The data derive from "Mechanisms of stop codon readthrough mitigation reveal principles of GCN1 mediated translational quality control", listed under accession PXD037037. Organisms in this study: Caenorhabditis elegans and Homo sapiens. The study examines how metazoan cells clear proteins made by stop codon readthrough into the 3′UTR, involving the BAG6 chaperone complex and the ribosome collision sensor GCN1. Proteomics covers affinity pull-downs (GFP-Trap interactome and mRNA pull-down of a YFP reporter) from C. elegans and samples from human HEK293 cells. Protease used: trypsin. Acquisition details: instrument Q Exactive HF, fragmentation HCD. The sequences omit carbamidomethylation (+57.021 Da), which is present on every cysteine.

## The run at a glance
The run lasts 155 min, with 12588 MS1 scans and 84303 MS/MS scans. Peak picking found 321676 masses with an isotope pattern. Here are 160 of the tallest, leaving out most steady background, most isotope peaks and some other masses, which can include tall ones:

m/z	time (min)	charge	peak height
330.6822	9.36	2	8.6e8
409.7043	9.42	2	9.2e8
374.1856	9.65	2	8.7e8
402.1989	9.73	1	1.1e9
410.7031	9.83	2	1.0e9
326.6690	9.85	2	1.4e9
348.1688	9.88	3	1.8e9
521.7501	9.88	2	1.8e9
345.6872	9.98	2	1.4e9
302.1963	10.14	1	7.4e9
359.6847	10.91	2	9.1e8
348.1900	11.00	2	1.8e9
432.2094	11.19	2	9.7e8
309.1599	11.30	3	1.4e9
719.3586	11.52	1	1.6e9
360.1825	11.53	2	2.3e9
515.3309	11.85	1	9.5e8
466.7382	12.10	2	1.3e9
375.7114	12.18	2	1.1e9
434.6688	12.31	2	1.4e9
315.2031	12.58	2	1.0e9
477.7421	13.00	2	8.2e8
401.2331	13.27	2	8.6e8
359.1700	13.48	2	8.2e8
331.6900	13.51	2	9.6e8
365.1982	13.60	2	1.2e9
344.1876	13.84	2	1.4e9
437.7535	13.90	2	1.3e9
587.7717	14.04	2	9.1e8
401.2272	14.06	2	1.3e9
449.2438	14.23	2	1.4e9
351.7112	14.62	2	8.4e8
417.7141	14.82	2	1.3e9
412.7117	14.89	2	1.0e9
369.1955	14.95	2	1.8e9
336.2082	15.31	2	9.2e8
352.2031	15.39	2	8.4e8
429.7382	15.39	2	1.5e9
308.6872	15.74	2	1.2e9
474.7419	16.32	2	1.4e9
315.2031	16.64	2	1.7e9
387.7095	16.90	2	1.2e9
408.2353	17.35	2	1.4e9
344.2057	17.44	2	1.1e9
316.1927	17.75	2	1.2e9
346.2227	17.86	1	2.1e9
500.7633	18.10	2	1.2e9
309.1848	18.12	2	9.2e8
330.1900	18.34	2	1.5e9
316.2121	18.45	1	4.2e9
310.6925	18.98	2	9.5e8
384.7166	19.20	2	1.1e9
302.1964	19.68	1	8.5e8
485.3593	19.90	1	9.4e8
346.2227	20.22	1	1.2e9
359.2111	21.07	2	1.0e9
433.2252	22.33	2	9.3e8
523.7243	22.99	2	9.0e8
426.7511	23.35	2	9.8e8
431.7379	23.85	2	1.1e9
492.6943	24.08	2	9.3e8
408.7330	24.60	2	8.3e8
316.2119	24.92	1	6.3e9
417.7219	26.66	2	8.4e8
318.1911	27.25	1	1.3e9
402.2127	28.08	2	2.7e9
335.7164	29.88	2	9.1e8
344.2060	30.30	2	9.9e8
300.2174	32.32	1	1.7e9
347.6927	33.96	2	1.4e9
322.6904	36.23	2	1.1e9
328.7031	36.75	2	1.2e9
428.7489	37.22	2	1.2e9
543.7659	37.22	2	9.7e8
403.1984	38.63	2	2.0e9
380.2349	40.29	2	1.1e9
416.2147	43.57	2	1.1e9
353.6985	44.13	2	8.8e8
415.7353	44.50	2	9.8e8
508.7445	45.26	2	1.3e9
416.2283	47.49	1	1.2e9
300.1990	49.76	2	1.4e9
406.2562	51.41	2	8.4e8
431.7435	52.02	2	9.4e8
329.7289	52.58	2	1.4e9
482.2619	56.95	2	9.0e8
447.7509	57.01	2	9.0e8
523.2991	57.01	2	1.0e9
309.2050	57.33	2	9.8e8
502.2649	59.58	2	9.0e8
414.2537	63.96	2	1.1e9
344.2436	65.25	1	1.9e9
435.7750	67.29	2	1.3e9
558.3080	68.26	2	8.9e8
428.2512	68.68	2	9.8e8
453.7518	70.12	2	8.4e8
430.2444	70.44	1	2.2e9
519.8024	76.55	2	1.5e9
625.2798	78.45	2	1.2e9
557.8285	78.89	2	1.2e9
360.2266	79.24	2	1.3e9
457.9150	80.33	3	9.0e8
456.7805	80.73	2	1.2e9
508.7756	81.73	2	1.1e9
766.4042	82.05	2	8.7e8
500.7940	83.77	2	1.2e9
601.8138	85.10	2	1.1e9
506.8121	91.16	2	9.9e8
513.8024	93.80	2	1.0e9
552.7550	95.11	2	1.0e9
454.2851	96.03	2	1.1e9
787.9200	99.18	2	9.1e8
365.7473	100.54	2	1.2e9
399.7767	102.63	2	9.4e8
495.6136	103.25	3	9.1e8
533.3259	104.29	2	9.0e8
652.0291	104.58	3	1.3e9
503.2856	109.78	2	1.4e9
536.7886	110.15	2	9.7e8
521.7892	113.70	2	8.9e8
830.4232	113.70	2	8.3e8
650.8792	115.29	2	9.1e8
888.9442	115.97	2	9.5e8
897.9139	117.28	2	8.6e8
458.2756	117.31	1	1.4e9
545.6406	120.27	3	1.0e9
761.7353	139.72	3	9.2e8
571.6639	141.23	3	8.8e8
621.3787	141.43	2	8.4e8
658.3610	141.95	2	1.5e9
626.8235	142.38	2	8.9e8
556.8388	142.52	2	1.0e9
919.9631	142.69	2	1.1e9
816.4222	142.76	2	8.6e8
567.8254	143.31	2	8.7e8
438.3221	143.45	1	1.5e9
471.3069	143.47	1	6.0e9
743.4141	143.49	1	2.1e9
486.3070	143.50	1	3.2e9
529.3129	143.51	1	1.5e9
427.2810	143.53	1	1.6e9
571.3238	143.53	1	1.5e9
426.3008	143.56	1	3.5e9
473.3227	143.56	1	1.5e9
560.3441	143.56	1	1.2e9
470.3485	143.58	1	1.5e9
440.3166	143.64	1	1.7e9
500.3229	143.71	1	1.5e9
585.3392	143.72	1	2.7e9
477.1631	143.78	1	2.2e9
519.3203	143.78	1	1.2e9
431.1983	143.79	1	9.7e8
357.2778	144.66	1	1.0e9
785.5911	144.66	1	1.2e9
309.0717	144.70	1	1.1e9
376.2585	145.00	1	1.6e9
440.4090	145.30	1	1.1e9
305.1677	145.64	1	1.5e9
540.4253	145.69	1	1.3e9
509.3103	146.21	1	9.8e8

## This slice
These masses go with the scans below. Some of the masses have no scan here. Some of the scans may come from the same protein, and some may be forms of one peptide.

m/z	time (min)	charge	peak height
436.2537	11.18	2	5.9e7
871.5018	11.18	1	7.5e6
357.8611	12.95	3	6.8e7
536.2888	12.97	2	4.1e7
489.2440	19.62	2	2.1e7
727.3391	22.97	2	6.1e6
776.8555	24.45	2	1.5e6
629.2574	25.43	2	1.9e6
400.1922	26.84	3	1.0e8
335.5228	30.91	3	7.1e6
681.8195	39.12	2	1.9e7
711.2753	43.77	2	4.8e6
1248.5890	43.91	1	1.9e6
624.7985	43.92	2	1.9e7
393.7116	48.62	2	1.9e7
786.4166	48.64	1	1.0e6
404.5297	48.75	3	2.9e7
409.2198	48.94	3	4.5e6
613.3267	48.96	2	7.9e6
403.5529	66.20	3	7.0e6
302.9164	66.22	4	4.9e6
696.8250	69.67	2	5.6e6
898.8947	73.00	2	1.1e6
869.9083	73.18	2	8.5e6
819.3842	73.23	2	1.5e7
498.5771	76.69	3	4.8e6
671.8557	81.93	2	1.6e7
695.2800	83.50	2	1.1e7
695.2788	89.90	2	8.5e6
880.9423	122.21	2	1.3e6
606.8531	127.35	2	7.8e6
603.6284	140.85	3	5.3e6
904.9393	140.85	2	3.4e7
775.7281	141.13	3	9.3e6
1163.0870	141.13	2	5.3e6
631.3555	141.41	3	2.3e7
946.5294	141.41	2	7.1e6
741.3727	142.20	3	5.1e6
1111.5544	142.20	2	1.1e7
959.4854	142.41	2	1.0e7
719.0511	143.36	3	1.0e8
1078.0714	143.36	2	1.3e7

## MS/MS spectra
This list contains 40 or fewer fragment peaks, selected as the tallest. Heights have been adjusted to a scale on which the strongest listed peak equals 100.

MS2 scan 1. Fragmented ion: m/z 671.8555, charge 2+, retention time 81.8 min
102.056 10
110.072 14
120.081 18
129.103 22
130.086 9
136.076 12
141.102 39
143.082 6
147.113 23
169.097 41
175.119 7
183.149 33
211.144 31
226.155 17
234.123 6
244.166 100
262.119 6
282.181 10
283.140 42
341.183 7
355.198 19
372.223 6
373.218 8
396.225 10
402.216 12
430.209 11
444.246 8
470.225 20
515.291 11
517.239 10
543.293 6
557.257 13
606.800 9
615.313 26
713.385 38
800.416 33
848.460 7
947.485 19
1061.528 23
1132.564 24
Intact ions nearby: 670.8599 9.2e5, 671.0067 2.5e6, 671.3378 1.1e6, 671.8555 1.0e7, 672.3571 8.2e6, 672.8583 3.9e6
Candidates:
1) LPANFSPTAAEPK | 99%
Peak labels: 147.113 y1 | 244.166 y2 | 444.246 y4 | 713.385 y7 | 800.416 y8 | 947.485 y9 | 1061.528 y10 | 1132.564 y11 | 615.313 y12 2+ | 211.144 b2 | 282.181 b3 | 396.225 b4 | 543.293 b5 | 129.103 y1-H2O | 130.086 y1-NH3 | 226.155 y2-H2O | 355.198 y3-H2O | 606.800 y12-NH3 2+ | 183.149 a2 | 141.102 internal-PA-CO | 143.082 internal-AA | 169.097 internal-PA | 234.123 internal-NF-CO | 262.119 internal-NF | 283.140 internal-PAN | 341.183 internal-PTAA | 430.209 internal-PANF | 470.225 internal-PTAAE | 517.239 internal-PANFS | 102.056 immonium E | 120.081 immonium F

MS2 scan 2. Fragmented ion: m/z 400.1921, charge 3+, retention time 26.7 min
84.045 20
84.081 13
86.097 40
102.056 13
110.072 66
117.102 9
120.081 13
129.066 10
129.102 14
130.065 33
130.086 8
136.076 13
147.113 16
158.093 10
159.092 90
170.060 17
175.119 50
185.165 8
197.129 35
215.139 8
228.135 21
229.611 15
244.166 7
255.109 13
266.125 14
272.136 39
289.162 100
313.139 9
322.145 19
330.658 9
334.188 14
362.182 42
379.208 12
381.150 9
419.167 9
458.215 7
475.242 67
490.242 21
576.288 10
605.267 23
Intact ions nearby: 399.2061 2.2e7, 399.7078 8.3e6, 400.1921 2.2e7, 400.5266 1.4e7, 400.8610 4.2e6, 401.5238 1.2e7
Candidates:
1) EIHQDTWNR | 99%
Peak labels: 175.119 y1 | 289.162 y2 | 475.242 y3 | 576.288 y4 | 158.093 y1-NH3 | 272.136 y2-NH3 | 458.215 y3-NH3 | 229.611 y3-NH3 2+ | 362.182 b3-H2O | 490.242 b4-H2O | 605.267 b5-H2O | 102.056 a1 | 215.139 a2 | 266.125 internal-HQ | 379.208 internal-IHQ | 381.150 internal-HQD | 84.045 immonium E-H2O | 86.097 immonium L/I | 110.072 immonium H | 159.092 immonium W

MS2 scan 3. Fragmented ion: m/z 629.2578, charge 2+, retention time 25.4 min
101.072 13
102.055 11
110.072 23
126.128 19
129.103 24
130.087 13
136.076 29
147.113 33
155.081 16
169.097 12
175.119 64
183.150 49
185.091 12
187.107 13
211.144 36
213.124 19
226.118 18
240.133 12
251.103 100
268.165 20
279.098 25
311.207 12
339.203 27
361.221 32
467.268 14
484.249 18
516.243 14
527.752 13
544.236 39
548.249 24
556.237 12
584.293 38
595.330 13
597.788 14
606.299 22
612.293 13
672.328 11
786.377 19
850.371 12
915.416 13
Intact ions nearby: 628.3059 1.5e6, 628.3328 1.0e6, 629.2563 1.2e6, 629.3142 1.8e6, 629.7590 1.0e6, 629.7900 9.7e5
Candidates:
1) DYENSTPM(ox)ER | 90%
Peak labels: 175.119 y1 | 548.249 y4 | 850.371 y7 | 279.098 b2 | 484.249 y4-CH4SO | 672.328 y6-CH4SO | 786.377 y7-CH4SO | 915.416 y8-CH4SO | 251.103 a2 | 102.055 immonium E | 136.076 immonium Y

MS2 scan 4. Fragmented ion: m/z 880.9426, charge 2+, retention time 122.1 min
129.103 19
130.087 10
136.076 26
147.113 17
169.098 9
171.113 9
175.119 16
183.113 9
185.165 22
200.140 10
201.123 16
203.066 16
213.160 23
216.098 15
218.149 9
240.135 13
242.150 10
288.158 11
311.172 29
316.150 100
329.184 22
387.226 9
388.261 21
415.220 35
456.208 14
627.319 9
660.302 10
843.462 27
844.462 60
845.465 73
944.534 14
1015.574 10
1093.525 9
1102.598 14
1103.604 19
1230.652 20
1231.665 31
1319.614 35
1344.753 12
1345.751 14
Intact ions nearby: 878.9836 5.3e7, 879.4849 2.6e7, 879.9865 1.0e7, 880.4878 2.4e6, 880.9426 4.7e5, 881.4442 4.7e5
Candidates:
1) ISQLPEGGIDDDFIGGK | 90%
Peak labels: 147.113 y1 | 1093.525 y11 | 1319.614 y13 | 660.302 y13 2+ | 201.123 b2 | 329.184 b3 | 129.103 y1-H2O | 130.087 y1-NH3 | 183.113 b2-H2O | 311.172 b3-H2O

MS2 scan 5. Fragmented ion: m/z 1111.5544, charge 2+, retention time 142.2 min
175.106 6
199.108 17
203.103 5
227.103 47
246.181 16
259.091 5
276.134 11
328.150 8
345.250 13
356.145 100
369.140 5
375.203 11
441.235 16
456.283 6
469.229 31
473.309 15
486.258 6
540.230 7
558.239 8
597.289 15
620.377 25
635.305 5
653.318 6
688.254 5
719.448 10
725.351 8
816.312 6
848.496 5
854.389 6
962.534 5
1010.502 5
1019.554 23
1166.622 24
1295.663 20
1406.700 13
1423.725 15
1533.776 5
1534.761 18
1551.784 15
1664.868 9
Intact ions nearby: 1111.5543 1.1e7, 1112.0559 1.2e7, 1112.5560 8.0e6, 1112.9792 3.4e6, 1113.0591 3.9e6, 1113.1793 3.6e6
Candidates:
1) TTPEEIQQEFGNEVFQVVK | 99%
Peak labels: 246.181 y2 | 345.250 y3 | 473.309 y4 | 620.377 y5 | 719.448 y6 | 848.496 y7 | 962.534 y8 | 1019.554 y9 | 1166.622 y10 | 1295.663 y11 | 1423.725 y12 | 1551.784 y13 | 1664.868 y14 | 1010.502 y17 2+ | 203.103 b2 | 558.239 b5 | 456.283 y4-NH3 | 1406.700 y12-NH3 | 1533.776 y13-H2O | 1534.761 y13-NH3 | 540.230 b5-H2O | 653.318 b6-H2O | 175.106 a2 | 199.108 internal-TP | 227.103 internal-PE | 259.091 internal-EE | 276.134 internal-FQ | 328.150 internal-TPE | 356.145 internal-PEE | 375.203 internal-VFQ | 469.229 internal-PEEI | 597.289 internal-PEEIQ | 725.351 internal-PEEIQQ

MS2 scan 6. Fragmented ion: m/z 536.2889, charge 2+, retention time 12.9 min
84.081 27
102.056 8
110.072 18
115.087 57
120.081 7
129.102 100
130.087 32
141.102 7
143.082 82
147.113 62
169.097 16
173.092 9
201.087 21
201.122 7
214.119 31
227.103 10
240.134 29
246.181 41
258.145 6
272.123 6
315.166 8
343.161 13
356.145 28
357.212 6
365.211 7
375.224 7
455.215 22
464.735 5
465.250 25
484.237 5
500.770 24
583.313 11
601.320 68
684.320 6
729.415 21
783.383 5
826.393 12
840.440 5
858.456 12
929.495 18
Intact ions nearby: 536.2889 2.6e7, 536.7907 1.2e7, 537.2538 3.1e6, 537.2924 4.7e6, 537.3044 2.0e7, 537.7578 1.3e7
Candidates:
1) AAAEKPEEVK | 99%
Peak labels: 147.113 y1 | 246.181 y2 | 375.224 y3 | 601.320 y5 | 729.415 y6 | 365.211 y6 2+ | 858.456 y7 | 929.495 y8 | 465.250 y8 2+ | 500.770 y9 2+ | 143.082 b2 | 214.119 b3 | 343.161 b4 | 826.393 b8 | 129.102 y1-H2O | 130.087 y1-NH3 | 357.212 y3-H2O | 583.313 y5-H2O | 840.440 y7-H2O | 115.087 a2 | 315.166 a4 | 173.092 internal-AE-CO | 201.087 internal-AE | 227.103 internal-PE | 240.134 internal-EK-H2O | 258.145 internal-EK | 272.123 internal-AAE | 356.145 internal-PEE | 455.215 internal-PEEV | 484.237 internal-EKPE | 84.081 immonium K-NH3 | 102.056 immonium E

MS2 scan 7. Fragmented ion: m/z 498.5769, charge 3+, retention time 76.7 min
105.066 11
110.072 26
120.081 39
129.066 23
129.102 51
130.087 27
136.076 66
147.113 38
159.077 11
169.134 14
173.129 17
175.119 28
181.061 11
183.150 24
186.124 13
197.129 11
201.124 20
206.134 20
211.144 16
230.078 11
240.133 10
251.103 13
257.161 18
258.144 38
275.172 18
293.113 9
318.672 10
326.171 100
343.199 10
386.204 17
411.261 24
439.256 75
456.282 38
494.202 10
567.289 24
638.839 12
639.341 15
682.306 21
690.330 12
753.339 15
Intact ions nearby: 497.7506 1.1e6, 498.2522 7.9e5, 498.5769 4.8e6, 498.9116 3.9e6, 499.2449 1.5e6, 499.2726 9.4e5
Candidates:
1) NDLQGYINTHYR | 65%
2) DYYLDEKKYEK | 10%
3) anything else | 25%
More than one sequence is compatible with the scan.
Peak labels, assuming the first: 175.119 y1 | 690.330 y5 | 230.078 b2 | 567.289 y9-H2O 2+ | 110.072 immonium H | 136.076 immonium Y

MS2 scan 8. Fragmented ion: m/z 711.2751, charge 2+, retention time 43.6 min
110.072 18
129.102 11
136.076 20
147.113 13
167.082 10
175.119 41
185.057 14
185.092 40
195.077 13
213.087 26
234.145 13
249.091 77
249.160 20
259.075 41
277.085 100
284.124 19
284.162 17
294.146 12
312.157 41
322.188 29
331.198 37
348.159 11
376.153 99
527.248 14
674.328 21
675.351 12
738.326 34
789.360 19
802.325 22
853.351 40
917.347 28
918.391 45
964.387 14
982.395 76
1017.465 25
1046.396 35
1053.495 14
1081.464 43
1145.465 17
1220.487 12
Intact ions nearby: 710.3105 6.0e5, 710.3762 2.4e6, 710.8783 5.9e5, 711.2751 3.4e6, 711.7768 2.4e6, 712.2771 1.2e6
Candidates:
1) M(ox)EVEDGM(diox)MEFR | 45%
2) M(ox)EVEDGMM(diox)EFR | 40%
The doubt is over which residue is modified.
Peak labels, assuming the first: 175.119 y1 | 322.188 y2 | 802.325 y6 | 917.347 y7 | 1046.396 y8 | 1145.465 y9 | 277.085 b2 | 376.153 b3 | 213.087 b2-CH4SO | 259.075 b2-H2O | 312.157 b3-CH4SO | 249.091 a2 | 348.159 a3

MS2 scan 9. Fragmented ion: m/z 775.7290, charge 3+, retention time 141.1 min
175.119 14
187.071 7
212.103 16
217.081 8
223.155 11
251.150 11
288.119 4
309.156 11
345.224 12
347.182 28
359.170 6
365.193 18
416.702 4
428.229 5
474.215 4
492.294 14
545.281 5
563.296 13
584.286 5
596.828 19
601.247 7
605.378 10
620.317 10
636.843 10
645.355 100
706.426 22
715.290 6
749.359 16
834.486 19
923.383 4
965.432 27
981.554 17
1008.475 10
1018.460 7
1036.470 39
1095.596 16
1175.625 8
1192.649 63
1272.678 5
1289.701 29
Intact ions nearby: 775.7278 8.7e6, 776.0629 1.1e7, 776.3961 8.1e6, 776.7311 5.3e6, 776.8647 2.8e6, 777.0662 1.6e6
Candidates:
1) HINPTGETDAPPNFQTLFGIR | 99%
Peak labels: 175.119 y1 | 345.224 y3 | 492.294 y4 | 605.378 y5 | 706.426 y6 | 834.486 y7 | 981.554 y8 | 1095.596 y9 | 1192.649 y10 | 596.828 y10 2+ | 1289.701 y11 | 645.355 y11 2+ | 251.150 b2 | 365.193 b3 | 563.296 b5 | 620.317 b6 | 749.359 b7 | 965.432 b9 | 1036.470 b10 | 1175.625 y10-NH3 | 1272.678 y11-NH3 | 636.843 y11-NH3 2+ | 347.182 b3-H2O | 545.281 b5-H2O | 416.702 b8-H2O 2+ | 474.215 b9-H2O 2+ | 1018.460 b10-H2O | 223.155 a2 | 1008.475 a10 | 187.071 internal-GE | 212.103 internal-NP | 217.081 internal-TD | 288.119 internal-TGE | 309.156 internal-PPN | 359.170 internal-PNF | 584.286 internal-PPNFQ | 601.247 internal-PTGETD

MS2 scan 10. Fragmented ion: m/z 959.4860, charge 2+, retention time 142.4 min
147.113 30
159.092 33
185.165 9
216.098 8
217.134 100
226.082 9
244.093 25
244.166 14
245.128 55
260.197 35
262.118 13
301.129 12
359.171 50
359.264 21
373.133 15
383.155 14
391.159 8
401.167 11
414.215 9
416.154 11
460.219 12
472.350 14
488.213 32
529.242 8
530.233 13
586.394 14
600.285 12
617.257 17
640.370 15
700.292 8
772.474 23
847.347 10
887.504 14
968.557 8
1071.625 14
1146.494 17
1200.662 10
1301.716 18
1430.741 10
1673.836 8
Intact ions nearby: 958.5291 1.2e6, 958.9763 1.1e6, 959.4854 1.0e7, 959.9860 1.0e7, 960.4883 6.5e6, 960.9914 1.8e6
Candidates:
1) PFNEETELADWNLVLK | 99%
Peak labels: 147.113 y1 | 260.197 y2 | 359.264 y3 | 472.350 y4 | 586.394 y5 | 772.474 y6 | 887.504 y7 | 1071.625 y9 | 1200.662 y10 | 1301.716 y11 | 1430.741 y12 | 1673.836 y14 | 245.128 b2 | 359.171 b3 | 488.213 b4 | 617.257 b5 | 847.347 b7 | 1146.494 b10 | 700.292 b6-H2O | 217.134 a2 | 460.219 a4 | 216.098 internal-NE-CO | 226.082 internal-NE-H2O | 244.093 internal-NE | 262.118 internal-FN | 301.129 internal-WN | 373.133 internal-NEE | 391.159 internal-FNE | 414.215 internal-WNL | 416.154 internal-DWN | 529.242 internal-DWNL | 159.092 immonium W

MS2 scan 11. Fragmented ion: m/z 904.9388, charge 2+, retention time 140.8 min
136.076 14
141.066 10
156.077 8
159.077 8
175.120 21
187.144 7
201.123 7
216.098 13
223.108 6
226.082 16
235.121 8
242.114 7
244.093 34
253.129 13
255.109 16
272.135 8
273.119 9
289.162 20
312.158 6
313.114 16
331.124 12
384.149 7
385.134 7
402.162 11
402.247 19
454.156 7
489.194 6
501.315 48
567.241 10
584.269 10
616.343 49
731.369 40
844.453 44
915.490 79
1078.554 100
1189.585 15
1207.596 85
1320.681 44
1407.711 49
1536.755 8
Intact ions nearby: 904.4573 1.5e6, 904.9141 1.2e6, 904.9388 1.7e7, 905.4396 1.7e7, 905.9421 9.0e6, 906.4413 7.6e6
Candidates:
1) GTNESLEYALDDVINR | 99%
Peak labels: 175.120 y1 | 289.162 y2 | 402.247 y3 | 501.315 y4 | 616.343 y5 | 731.369 y6 | 844.453 y7 | 915.490 y8 | 1078.554 y9 | 1207.596 y10 | 1320.681 y11 | 1407.711 y12 | 1536.755 y13 | 159.077 b2 | 273.119 b3 | 402.162 b4 | 489.194 b5 | 272.135 y2-NH3 | 1189.585 y10-H2O | 141.066 b2-H2O | 255.109 b3-H2O | 384.149 b4-H2O | 385.134 b4-NH3 | 584.269 b6-H2O | 201.123 internal-SL | 216.098 internal-TN | 226.082 internal-NE-H2O | 244.093 internal-NE | 313.114 internal-NES-H2O | 331.124 internal-NES | 136.076 immonium Y

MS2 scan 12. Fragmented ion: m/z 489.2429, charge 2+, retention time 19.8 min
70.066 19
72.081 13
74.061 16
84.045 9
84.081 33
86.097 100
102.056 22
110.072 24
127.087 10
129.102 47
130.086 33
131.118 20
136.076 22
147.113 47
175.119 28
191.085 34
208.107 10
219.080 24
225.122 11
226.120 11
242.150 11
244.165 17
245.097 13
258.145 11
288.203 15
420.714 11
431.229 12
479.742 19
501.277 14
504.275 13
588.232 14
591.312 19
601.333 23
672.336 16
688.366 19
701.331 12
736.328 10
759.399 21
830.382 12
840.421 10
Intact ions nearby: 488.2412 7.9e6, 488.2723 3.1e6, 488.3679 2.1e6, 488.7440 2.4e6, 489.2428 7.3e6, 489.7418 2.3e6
Candidates:
1) M(ox)AASPETVR | 99%
Peak labels: 175.119 y1 | 504.275 y4 | 601.333 y5 | 688.366 y6 | 759.399 y7 | 219.080 b2 | 226.120 b3-CH4SO | 191.085 a2 | 70.066 immonium P | 72.081 immonium V | 74.061 immonium T | 84.045 immonium E-H2O | 102.056 immonium E

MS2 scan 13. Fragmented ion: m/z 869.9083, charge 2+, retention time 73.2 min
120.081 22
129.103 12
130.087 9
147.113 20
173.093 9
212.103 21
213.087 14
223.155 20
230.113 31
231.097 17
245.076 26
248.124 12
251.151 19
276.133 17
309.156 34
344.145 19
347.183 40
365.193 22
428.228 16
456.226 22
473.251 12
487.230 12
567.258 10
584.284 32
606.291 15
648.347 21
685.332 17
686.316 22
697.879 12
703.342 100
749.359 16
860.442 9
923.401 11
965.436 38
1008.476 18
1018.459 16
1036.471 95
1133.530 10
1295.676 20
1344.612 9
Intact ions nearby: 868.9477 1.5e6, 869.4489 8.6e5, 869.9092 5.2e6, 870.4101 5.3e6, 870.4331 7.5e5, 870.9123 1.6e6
Compared with scan 9, the neutral mass is about 586.36 Da lighter. Shared peaks include that scan's b2, b3, b7, b9 and b10. Shifted by that mass: that scan's y7 to 248.124 (y2 here), y10 to 606.291 (y5 here), y11 to 703.342 (y6 here).
Candidates:
1) HINPTGETDAPPNFQT | 99%
Peak labels: 248.124 y2 | 606.291 y5 | 703.342 y6 | 251.151 b2 | 365.193 b3 | 749.359 b7 | 965.436 b9 | 1036.471 b10 | 1133.530 b11 | 567.258 b11 2+ | 1344.612 b13 | 230.113 y2-H2O | 231.097 y2-NH3 | 685.332 y6-H2O | 686.316 y6-NH3 | 347.183 b3-H2O | 1018.459 b10-H2O | 223.155 a2 | 1008.476 a10 | 212.103 internal-NP | 276.133 internal-FQ | 309.156 internal-PPN | 456.226 internal-PPNF | 487.230 internal-PNFQ | 584.284 internal-PPNFQ | 120.081 immonium F

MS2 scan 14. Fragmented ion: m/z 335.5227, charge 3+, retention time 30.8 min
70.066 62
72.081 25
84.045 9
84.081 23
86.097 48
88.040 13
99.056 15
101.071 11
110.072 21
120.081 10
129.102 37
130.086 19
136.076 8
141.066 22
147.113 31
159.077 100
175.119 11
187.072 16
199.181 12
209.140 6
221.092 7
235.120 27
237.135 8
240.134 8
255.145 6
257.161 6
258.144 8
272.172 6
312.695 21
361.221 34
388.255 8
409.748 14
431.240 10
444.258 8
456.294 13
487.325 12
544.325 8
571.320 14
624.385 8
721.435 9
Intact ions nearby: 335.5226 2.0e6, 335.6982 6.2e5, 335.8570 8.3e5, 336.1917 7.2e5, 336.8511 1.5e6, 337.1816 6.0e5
Candidates:
1) DAPPHVLQK | 99%
Peak labels: 147.113 y1 | 388.255 y3 | 487.325 y4 | 624.385 y5 | 312.695 y5 2+ | 721.435 y6 | 361.221 y6 2+ | 409.748 y7 2+ | 187.072 b2 | 129.102 y1-H2O | 130.086 y1-NH3 | 257.161 y2-H2O | 258.144 y2-NH3 | 88.040 a1 | 159.077 a2 | 209.140 internal-HV-CO | 235.120 internal-PH | 237.135 internal-HV | 431.240 internal-PPHV | 544.325 internal-PPHVL | 70.066 immonium P | 72.081 immonium V | 84.045 immonium Q-NH3 | 84.081 immonium K-NH3 | 86.097 immonium L/I | 101.071 immonium Q | 110.072 immonium H

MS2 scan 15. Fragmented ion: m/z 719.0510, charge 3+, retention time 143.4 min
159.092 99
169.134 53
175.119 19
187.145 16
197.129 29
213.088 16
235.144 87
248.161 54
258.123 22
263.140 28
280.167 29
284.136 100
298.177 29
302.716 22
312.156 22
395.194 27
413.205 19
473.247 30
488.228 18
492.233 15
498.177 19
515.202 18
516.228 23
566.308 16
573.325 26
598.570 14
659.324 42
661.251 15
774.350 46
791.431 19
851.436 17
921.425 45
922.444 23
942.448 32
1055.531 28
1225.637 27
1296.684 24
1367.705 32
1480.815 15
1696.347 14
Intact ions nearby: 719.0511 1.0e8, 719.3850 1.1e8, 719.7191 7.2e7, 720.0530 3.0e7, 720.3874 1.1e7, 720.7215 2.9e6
Candidates:
1) VYDPVTLAAAVLHDVVEDTK | 99%
Peak labels: 248.161 y2 | 492.233 y4 | 942.448 y8 | 1055.531 y9 | 1225.637 y11 | 1296.684 y12 | 1367.705 y13 | 1480.815 y14 | 791.431 y15 2+ | 263.140 b2 | 235.144 a2 | 280.167 internal-PVT-H2O | 298.177 internal-PVT | 312.156 internal-DPV | 413.205 internal-DPVT

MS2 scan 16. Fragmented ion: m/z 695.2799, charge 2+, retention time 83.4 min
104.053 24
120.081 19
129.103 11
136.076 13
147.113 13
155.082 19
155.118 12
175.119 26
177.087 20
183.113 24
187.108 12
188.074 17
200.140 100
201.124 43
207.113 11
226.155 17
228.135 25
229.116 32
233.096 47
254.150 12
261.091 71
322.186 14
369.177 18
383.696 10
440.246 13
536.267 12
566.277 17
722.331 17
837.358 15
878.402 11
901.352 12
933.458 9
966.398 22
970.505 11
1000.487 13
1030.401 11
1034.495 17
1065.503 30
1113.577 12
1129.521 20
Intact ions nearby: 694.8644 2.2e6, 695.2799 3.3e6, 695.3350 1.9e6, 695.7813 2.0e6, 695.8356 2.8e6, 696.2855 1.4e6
Candidates:
1) MEVEDGM(ox)MEFR | 55%
2) MEVEDGMM(ox)EFR | 45%
The doubt is over which residue is modified.
Peak labels, assuming the first: 175.119 y1 | 322.186 y2 | 901.352 y7 | 1030.401 y8 | 261.091 b2 | 722.331 y6-CH4SO | 837.358 y7-CH4SO | 966.398 y8-CH4SO | 233.096 a2 | 104.053 immonium M | 120.081 immonium F

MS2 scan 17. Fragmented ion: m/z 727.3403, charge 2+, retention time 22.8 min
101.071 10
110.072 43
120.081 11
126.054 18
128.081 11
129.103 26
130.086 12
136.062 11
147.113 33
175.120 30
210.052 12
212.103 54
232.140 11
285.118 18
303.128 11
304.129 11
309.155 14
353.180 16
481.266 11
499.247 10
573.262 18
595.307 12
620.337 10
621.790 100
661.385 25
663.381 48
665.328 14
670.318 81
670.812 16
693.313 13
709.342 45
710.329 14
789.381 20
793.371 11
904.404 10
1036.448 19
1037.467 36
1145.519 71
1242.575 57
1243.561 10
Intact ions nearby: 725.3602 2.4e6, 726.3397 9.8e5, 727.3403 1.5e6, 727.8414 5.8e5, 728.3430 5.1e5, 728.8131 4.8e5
Candidates:
1) GGPPPGSDGGAGPSTSR | 90%
Peak labels: 175.120 y1 | 789.381 y9 | 904.404 y10 | 1145.519 y13 | 573.262 y13 2+ | 1242.575 y14 | 621.790 y14 2+ | 670.318 y15 2+ | 212.103 b3 | 309.155 b4

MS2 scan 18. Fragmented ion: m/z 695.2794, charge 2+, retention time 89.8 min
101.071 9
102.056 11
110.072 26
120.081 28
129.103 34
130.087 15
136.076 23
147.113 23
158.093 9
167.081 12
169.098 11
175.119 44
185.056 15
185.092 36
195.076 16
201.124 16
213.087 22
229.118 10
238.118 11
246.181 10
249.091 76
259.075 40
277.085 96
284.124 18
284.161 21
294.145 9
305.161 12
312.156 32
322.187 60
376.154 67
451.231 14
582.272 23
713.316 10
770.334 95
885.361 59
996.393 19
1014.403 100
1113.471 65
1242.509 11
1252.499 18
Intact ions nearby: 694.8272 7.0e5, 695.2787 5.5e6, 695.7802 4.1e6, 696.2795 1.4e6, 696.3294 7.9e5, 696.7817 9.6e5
Candidates:
1) M(ox)EVEDGMMEFR | 99%
Peak labels: 175.119 y1 | 322.187 y2 | 451.231 y3 | 582.272 y4 | 713.316 y5 | 770.334 y6 | 885.361 y7 | 1014.403 y8 | 1113.471 y9 | 1242.509 y10 | 277.085 b2 | 376.154 b3 | 158.093 y1-NH3 | 305.161 y2-NH3 | 996.393 y8-H2O | 213.087 b2-CH4SO | 259.075 b2-H2O | 312.156 b3-CH4SO | 249.091 a2 | 201.124 internal-EV-CO | 229.118 internal-EV | 102.056 immonium E | 120.081 immonium F

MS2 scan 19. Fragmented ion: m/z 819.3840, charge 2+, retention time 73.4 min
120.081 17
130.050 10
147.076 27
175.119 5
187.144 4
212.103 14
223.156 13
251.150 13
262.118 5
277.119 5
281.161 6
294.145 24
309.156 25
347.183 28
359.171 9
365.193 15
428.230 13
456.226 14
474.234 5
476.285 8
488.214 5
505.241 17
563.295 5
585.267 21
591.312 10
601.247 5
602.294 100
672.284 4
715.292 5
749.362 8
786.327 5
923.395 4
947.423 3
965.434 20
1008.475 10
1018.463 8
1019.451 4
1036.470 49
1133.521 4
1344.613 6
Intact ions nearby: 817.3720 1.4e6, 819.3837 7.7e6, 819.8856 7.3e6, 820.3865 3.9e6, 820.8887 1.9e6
Compared with scan 13, this peptide measures about 101.05 Da lighter. Shared peaks include scan 13's b2, b3, b7, b9, b10, b11 and b13. Moved by the same mass: that scan's y2 to 147.076 (y1 here), y5 to 505.241 (y4 here), y6 to 602.294 (y5 here).
Candidates:
1) HINPTGETDAPPNFQ | 99%
Peak labels: 147.076 y1 | 294.145 y2 | 505.241 y4 | 602.294 y5 | 251.150 b2 | 365.193 b3 | 563.295 b5 | 749.362 b7 | 965.434 b9 | 1036.470 b10 | 1133.521 b11 | 1344.613 b13 | 130.050 y1-NH3 | 277.119 y2-NH3 | 488.214 y4-NH3 | 585.267 y5-NH3 | 347.183 b3-H2O | 947.423 b9-H2O | 1019.451 b10-NH3 | 223.156 a2 | 1008.475 a10 | 212.103 internal-NP | 262.118 internal-NF | 309.156 internal-PPN | 359.171 internal-PNF | 456.226 internal-PPNF | 601.247 internal-PTGETD | 120.081 immonium F

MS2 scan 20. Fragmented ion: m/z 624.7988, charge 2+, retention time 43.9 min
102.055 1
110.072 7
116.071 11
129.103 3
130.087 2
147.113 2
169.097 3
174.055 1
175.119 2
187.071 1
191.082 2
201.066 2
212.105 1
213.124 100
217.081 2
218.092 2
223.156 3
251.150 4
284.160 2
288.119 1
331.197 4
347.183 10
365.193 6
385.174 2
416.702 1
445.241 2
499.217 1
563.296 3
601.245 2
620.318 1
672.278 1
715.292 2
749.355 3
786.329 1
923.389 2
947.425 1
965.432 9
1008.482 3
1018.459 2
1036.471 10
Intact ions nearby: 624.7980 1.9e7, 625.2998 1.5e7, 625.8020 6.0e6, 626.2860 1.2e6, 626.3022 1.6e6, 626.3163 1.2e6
Compared with scan 19, the neutral mass is about 389.17 Da lighter. Shared peaks include scan 19's b2, b3, b5, b7, b9 and b10. Moved by the same mass: scan 19's y4 to 116.071 (y1 here), y5 to 213.124 (y2 here).
Candidates:
1) HINPTGETDAPP | 99%
Peak labels: 116.071 y1 | 213.124 y2 | 284.160 y3 | 251.150 b2 | 365.193 b3 | 563.296 b5 | 620.318 b6 | 749.355 b7 | 965.432 b9 | 1036.471 b10 | 347.183 b3-H2O | 416.702 b8-H2O 2+ | 947.425 b9-H2O | 1018.459 b10-H2O | 223.156 a2 | 1008.482 a10 | 169.097 internal-AP | 187.071 internal-GE | 212.105 internal-NP | 217.081 internal-TD | 288.119 internal-TGE | 385.174 internal-PTGE | 601.245 internal-PTGETD | 102.055 immonium E | 110.072 immonium H

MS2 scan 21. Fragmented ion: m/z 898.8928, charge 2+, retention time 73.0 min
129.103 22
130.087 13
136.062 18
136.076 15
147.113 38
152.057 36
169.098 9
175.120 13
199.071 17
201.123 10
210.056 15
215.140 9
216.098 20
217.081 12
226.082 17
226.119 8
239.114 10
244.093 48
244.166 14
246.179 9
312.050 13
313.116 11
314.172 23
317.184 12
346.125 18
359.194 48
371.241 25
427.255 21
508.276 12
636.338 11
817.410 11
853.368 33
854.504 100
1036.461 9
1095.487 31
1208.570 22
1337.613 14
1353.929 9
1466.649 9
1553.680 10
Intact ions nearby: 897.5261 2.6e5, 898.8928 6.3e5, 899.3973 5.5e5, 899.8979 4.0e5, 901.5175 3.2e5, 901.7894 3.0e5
Candidates:
1) NESEELNQGCGADFVK | 99%
Peak labels: 147.113 y1 | 246.179 y2 | 508.276 y4 | 636.338 y6 | 1095.487 y10 | 1208.570 y11 | 1337.613 y12 | 1466.649 y13 | 1553.680 y14 | 244.093 b2 | 129.103 y1-H2O | 130.087 y1-NH3 | 226.082 b2-H2O | 313.116 b3-H2O | 216.098 a2 | 346.125 internal-ESE

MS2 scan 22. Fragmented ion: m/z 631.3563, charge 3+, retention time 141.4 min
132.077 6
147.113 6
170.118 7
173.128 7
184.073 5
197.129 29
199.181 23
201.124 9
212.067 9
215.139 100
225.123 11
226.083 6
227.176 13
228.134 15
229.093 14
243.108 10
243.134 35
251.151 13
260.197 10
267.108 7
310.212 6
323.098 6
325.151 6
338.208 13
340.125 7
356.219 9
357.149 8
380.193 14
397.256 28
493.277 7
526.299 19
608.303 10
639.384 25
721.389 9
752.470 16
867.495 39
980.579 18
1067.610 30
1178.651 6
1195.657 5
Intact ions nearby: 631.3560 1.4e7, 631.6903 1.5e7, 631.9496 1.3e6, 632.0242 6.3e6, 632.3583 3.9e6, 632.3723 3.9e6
Candidates:
1) EIILNNQSIDILEHLK | 99%
Peak labels: 147.113 y1 | 260.197 y2 | 397.256 y3 | 526.299 y4 | 639.384 y5 | 752.470 y6 | 867.495 y7 | 980.579 y8 | 1067.610 y9 | 243.134 b2 | 356.219 b3 | 1178.651 y10-NH3 | 225.123 b2-H2O | 338.208 b3-H2O | 215.139 a2 | 173.128 internal-SI-CO | 199.181 internal-II-CO | 201.124 internal-SI | 227.176 internal-II | 228.134 internal-LN | 229.093 internal-NN | 243.108 internal-NQ | 251.151 internal-HL | 267.108 internal-EH | 357.149 internal-NNQ | 380.193 internal-LEH | 493.277 internal-ILEH

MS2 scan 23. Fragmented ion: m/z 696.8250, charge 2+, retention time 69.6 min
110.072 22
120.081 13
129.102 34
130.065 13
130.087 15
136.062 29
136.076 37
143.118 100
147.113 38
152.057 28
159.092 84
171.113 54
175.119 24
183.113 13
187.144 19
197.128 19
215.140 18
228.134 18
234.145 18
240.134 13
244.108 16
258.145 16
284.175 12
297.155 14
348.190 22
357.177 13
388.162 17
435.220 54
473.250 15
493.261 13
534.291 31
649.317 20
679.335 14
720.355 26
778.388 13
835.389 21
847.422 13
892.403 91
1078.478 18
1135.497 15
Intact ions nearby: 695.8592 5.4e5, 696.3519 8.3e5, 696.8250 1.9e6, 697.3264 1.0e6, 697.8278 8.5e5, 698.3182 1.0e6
Candidates:
1) GLSGWGDADVSNSK | 99%
Peak labels: 147.113 y1 | 234.145 y2 | 348.190 y3 | 435.220 y4 | 534.291 y5 | 649.317 y6 | 720.355 y7 | 835.389 y8 | 892.403 y9 | 1078.478 y10 | 1135.497 y11 | 171.113 b2 | 258.145 b3 | 129.102 y1-H2O | 130.087 y1-NH3 | 240.134 b3-H2O | 297.155 b4-H2O | 143.118 a2 | 244.108 internal-GW | 388.162 internal-SGWG | 159.092 immonium W

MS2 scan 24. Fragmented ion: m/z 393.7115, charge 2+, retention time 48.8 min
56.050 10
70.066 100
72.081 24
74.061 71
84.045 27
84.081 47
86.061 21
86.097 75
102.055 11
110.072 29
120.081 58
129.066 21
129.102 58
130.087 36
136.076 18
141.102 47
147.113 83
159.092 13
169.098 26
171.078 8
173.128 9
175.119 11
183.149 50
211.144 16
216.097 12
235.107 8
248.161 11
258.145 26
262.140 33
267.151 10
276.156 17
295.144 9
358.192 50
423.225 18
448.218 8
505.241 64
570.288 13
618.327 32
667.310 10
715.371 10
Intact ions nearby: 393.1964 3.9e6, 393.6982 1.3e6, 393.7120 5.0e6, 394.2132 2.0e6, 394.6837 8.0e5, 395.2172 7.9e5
Candidates:
1) APIGWDK | 99%
Peak labels: 147.113 y1 | 262.140 y2 | 448.218 y3 | 505.241 y4 | 618.327 y5 | 715.371 y6 | 358.192 y6 2+ | 169.098 b2 | 129.102 y1-H2O | 130.087 y1-NH3 | 141.102 a2 | 183.149 internal-PI-CO | 211.144 internal-PI | 70.066 immonium P | 84.081 immonium K-NH3 | 86.097 immonium L/I | 159.092 immonium W

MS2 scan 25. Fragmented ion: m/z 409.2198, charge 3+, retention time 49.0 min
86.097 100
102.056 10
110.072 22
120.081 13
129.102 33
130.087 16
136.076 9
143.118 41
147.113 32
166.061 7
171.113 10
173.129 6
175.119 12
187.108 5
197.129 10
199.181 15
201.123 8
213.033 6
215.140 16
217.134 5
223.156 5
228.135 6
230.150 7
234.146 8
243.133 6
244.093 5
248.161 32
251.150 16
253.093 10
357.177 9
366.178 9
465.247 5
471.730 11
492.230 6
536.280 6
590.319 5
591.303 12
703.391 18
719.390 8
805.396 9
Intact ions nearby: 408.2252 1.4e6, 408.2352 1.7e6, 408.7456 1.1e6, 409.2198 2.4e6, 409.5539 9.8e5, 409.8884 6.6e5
Candidates:
1) AVLHDVVEDTK | 99%
Peak labels: 147.113 y1 | 248.161 y2 | 492.230 y4 | 591.303 y5 | 805.396 y7 | 471.730 y8 2+ | 171.113 b2 | 536.280 b5 | 129.102 y1-H2O | 130.087 y1-NH3 | 230.150 y2-H2O | 143.118 a2 | 223.156 internal-LH-CO | 251.150 internal-LH | 253.093 internal-HD | 366.178 internal-LHD | 465.247 internal-VLHD | 86.097 immonium L/I | 102.056 immonium E | 110.072 immonium H

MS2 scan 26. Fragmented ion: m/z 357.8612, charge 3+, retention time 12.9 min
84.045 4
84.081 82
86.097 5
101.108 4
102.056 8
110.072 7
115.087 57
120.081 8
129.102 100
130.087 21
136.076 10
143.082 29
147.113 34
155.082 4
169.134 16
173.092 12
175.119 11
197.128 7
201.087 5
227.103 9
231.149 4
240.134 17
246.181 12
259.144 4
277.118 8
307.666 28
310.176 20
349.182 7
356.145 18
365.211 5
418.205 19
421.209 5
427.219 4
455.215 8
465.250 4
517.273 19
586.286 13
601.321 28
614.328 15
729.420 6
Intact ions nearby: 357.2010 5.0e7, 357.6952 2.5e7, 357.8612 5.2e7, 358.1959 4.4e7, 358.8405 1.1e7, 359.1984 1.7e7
The same neutral mass as scan 6, at another charge and at about the same time. Shared peaks include that scan's b2, y1, y2, y5, y6, y6 2+ and y8 2+.
Candidates:
1) AAAEKPEEVK | 99%
Peak labels: 147.113 y1 | 246.181 y2 | 601.321 y5 | 729.420 y6 | 365.211 y6 2+ | 465.250 y8 2+ | 143.082 b2 | 349.182 b7 2+ | 129.102 y1-H2O | 130.087 y1-NH3 | 115.087 a2 | 356.145 internal-PEE | 455.215 internal-PEEV | 84.045 immonium E-H2O | 84.081 immonium K-NH3 | 101.108 immonium K | 102.056 immonium E

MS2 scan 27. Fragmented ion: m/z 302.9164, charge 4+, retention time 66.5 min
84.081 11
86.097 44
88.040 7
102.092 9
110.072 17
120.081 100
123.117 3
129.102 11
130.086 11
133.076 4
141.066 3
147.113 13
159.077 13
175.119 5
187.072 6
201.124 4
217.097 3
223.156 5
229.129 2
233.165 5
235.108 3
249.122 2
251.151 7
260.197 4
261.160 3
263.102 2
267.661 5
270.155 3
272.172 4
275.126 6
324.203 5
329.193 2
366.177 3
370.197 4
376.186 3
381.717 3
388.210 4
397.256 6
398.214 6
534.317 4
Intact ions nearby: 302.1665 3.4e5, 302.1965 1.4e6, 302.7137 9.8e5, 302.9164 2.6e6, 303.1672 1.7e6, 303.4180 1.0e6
Candidates:
1) LFDADLHHIK | 99%
Peak labels: 147.113 y1 | 260.197 y2 | 397.256 y3 | 534.317 y4 | 267.661 y4 2+ | 324.203 y5 2+ | 381.717 y6 2+ | 261.160 b2 | 376.186 b3 | 129.102 y1-H2O | 130.086 y1-NH3 | 233.165 a2 | 159.077 internal-DA-CO | 187.072 internal-DA | 223.156 internal-LH-CO | 235.108 internal-FD-CO | 251.151 internal-LH | 263.102 internal-FD | 275.126 internal-HH | 366.177 internal-DLH | 388.210 internal-LHH | 84.081 immonium K-NH3 | 86.097 immonium L/I | 88.040 immonium D | 110.072 immonium H | 120.081 immonium F

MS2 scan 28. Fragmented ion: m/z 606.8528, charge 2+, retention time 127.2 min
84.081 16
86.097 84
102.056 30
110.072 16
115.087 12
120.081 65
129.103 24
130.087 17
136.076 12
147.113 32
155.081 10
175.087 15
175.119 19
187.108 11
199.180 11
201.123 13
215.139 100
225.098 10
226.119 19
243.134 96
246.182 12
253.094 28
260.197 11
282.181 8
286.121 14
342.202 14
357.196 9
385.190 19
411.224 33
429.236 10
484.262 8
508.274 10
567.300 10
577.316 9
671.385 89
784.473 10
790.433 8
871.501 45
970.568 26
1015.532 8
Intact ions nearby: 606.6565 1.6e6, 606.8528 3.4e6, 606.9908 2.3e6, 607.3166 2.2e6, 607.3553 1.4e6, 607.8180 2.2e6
Candidates: no reliable match

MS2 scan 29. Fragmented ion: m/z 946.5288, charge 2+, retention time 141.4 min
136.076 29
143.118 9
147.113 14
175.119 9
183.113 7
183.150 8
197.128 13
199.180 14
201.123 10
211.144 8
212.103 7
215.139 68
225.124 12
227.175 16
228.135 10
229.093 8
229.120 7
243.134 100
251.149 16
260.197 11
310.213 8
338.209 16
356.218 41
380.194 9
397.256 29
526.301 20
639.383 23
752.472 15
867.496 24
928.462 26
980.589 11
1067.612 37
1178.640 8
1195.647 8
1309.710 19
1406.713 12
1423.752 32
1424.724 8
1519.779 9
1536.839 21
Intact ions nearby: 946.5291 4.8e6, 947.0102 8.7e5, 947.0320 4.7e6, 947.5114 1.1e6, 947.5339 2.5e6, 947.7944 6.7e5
The same neutral mass as scan 22, at another charge and at about the same time. The peaks in common include that scan's y1, y2, y3, y4, y5, y6, y7 and y9.
Candidates:
1) EIILNNQSIDILEHLK | 99%
Peak labels: 147.113 y1 | 260.197 y2 | 397.256 y3 | 526.301 y4 | 639.383 y5 | 752.472 y6 | 867.496 y7 | 1067.612 y9 | 1309.710 y11 | 1423.752 y12 | 1536.839 y13 | 243.134 b2 | 356.218 b3 | 1178.640 y10-NH3 | 225.124 b2-H2O | 338.209 b3-H2O | 215.139 a2 | 183.113 internal-SI-H2O | 199.180 internal-II-CO | 201.123 internal-SI | 227.175 internal-II | 228.135 internal-LN | 229.093 internal-NN | 229.120 internal-ID | 251.149 internal-HL | 380.194 internal-LEH

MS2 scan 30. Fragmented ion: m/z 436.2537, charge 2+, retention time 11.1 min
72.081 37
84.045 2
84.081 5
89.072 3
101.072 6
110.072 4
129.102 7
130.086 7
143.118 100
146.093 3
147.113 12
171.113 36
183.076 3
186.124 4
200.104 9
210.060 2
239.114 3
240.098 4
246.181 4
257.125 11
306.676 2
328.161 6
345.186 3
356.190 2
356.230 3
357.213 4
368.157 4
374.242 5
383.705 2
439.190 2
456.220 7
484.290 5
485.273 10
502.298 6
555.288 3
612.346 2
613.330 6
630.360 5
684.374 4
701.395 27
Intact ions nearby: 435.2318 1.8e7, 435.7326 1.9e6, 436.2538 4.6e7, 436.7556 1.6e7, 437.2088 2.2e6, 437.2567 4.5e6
Candidates:
1) AVAQQQVK | 99%
Peak labels: 147.113 y1 | 246.181 y2 | 374.242 y3 | 502.298 y4 | 630.360 y5 | 701.395 y6 | 171.113 b2 | 129.102 y1-H2O | 130.086 y1-NH3 | 356.230 y3-H2O | 357.213 y3-NH3 | 484.290 y4-H2O | 485.273 y4-NH3 | 613.330 y5-NH3 | 684.374 y6-NH3 | 143.118 a2 | 200.104 internal-AQ | 257.125 internal-QQ | 328.161 internal-AQQ | 356.190 internal-QQV | 456.220 internal-AQQQ | 72.081 immonium V | 84.045 immonium Q-NH3 | 84.081 immonium K-NH3 | 101.072 immonium Q

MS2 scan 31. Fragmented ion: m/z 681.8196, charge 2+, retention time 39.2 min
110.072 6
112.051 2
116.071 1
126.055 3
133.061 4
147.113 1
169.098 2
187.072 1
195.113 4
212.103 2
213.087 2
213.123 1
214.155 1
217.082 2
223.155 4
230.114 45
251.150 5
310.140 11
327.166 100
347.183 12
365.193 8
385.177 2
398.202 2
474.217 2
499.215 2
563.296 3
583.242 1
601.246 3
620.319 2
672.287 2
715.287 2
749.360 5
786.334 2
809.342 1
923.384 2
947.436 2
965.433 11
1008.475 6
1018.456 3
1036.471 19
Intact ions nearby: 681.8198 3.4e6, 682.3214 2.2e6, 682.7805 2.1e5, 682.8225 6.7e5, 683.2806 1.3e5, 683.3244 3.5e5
Against scan 20, this peptide measures about 114.04 Da heavier. Recurring here: scan 20's b2, b3, b5, b6, b7, b9 and b10. Shifted by that mass: scan 20's y1 to 230.114 (y2 here), y2 to 327.166 (y3 here), y3 to 398.202 (y4 here).
Candidates:
1) HINPTGETDAPPN | 99%
Peak labels: 133.061 y1 | 230.114 y2 | 327.166 y3 | 398.202 y4 | 251.150 b2 | 365.193 b3 | 563.296 b5 | 620.319 b6 | 749.360 b7 | 965.433 b9 | 1036.471 b10 | 212.103 y2-H2O | 213.087 y2-NH3 | 310.140 y3-NH3 | 347.183 b3-H2O | 474.217 b9-H2O 2+ | 1018.456 b10-H2O | 223.155 a2 | 1008.475 a10 | 169.098 internal-AP | 187.072 internal-GE | 195.113 internal-PP | 217.082 internal-TD | 601.246 internal-PTGETD | 110.072 immonium H

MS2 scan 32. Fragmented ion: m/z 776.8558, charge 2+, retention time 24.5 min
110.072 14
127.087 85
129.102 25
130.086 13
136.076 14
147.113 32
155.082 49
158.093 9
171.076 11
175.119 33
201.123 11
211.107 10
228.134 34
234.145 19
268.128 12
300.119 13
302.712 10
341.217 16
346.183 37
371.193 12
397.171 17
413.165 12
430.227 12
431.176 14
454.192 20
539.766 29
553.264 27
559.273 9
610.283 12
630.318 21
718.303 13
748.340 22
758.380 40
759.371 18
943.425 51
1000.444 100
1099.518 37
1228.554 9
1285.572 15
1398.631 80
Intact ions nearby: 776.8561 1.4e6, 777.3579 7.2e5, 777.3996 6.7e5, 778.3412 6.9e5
Candidates:
1) GPP(ox)GEVGPAGP(ox)SGDNGR | 70%
2) anything else | 30%
Peak labels: 175.119 y1 | 346.183 y3 | 718.303 y7 | 943.425 y10 | 1000.444 y11 | 1099.518 y12 | 1228.554 y13 | 1285.572 y14 | 1398.631 y15 | 748.340 y16 2+ | 155.082 b2 | 268.128 b3 | 454.192 b5 | 553.264 b6 | 610.283 b7 | 158.093 y1-NH3 | 127.087 a2 | 171.076 internal-P(ox)G | 211.107 internal-PP(ox) | 300.119 internal-P(ox)GE | 397.171 internal-PP(ox)GE

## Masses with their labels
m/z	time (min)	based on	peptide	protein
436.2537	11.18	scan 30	AVAQQQVK	Periplasmic protein (Q19064)
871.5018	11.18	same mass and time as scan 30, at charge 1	AVAQQQVK	Periplasmic protein (Q19064)
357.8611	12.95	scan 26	AAAEKPEEVK	mboa-6
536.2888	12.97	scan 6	AAAEKPEEVK	mboa-6
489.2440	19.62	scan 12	M(ox)AASPETVR	eelo-2
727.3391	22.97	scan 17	GGPPPGSDGGAGPSTSR	ain-2
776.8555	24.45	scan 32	GPP(ox)GEVGPAGP(ox)SGDNGR (uncertain)	col-140, if the peptide is right
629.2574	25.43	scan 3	DYENSTPM(ox)ER	pgm-3
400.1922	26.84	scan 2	EIHQDTWNR	col-140
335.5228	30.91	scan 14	DAPPHVLQK	eelo-2
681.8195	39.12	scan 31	HINPTGETDAPPN	col-140
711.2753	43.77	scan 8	M(ox)EVEDGM(diox)MEFR (site uncertain)	col-140
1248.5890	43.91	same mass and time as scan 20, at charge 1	HINPTGETDAPP	col-140
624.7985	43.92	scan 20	HINPTGETDAPP	col-140
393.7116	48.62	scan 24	APIGWDK	Guanosine-3',5'-bis(diphosphate) 3'-pyrophosphohydrolase MESH1 (O18307)
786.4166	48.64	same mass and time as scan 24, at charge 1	APIGWDK	Guanosine-3',5'-bis(diphosphate) 3'-pyrophosphohydrolase MESH1 (O18307)
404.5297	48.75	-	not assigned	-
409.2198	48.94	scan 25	AVLHDVVEDTK	Guanosine-3',5'-bis(diphosphate) 3'-pyrophosphohydrolase MESH1 (O18307)
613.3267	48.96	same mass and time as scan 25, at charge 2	AVLHDVVEDTK	Guanosine-3',5'-bis(diphosphate) 3'-pyrophosphohydrolase MESH1 (O18307)
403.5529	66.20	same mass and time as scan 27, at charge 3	LFDADLHHIK	eelo-2
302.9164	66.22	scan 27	LFDADLHHIK	eelo-2
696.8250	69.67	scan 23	GLSGWGDADVSNSK	ain-2
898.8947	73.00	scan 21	NESEELNQGCGADFVK	pgm-3
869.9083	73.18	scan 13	HINPTGETDAPPNFQT	col-140
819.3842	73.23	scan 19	HINPTGETDAPPNFQ	col-140
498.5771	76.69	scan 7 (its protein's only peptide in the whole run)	NDLQGYINTHYR (uncertain)	mppb-1, if the peptide is right (rests on one peptide)
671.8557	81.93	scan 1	LPANFSPTAAEPK	pgm-3
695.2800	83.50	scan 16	MEVEDGM(ox)MEFR (site uncertain)	col-140
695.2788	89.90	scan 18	M(ox)EVEDGMMEFR	col-140
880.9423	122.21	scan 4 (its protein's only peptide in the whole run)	ISQLPEGGIDDDFIGGK	ekl-4 (rests on one peptide)
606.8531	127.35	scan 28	not assigned	-
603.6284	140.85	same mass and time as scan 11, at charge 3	GTNESLEYALDDVINR	Guanosine-3',5'-bis(diphosphate) 3'-pyrophosphohydrolase MESH1 (O18307)
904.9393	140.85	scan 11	GTNESLEYALDDVINR	Guanosine-3',5'-bis(diphosphate) 3'-pyrophosphohydrolase MESH1 (O18307)
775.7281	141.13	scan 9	HINPTGETDAPPNFQTLFGIR	col-140
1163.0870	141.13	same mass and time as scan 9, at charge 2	HINPTGETDAPPNFQTLFGIR	col-140
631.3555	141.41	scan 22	EIILNNQSIDILEHLK	C46C2.5
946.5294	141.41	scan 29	EIILNNQSIDILEHLK	C46C2.5
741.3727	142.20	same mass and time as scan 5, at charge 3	TTPEEIQQEFGNEVFQVVK	Guanosine-3',5'-bis(diphosphate) 3'-pyrophosphohydrolase MESH1 (O18307)
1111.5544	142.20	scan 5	TTPEEIQQEFGNEVFQVVK	Guanosine-3',5'-bis(diphosphate) 3'-pyrophosphohydrolase MESH1 (O18307)
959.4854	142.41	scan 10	PFNEETELADWNLVLK	Guanosine-3',5'-bis(diphosphate) 3'-pyrophosphohydrolase MESH1 (O18307)
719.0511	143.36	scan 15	VYDPVTLAAAVLHDVVEDTK	Guanosine-3',5'-bis(diphosphate) 3'-pyrophosphohydrolase MESH1 (O18307)
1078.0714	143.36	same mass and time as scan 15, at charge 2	VYDPVTLAAAVLHDVVEDTK	Guanosine-3',5'-bis(diphosphate) 3'-pyrophosphohydrolase MESH1 (O18307)

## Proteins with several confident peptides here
- Scans 1, 3 and 21: 3 peptides of Phosphoacetylglucosamine mutase (pgm-3, Q19680). These scans cover residues 249-264, 269-281 and 330-339 of its 550 residues.
- Scans 2, 8, 9, 13, 16, 18, 19, 20 and 31: 7 peptides of Nematode cuticle collagen N-terminal domain-containing protein (col-140, Q19813). These scans cover residues 35-54 and 59-79 of its 289 residues. Scan 32 may belong here too.
- Scans 5, 10, 11, 15, 24 and 25: 6 peptides of Guanosine-3',5'-bis(diphosphate) 3'-pyrophosphohydrolase MESH1 (CELE_ZK909.3, O18307). These scans cover residues 48-63, 101-139, 186-192 and 211-226 of its 229 residues.
- Scans 12, 14 and 27: 3 peptides of Peptidase M3A/M3B catalytic domain-containing protein (eelo-2, O62512). These scans cover residues 158-167, 265-273 and 360-368 of its 772 residues.
- Scans 17 and 23: 2 peptides of ALG-1 (ain-2, H2KY58). These scans cover residues 320-333 and 701-717 of its 748 residues.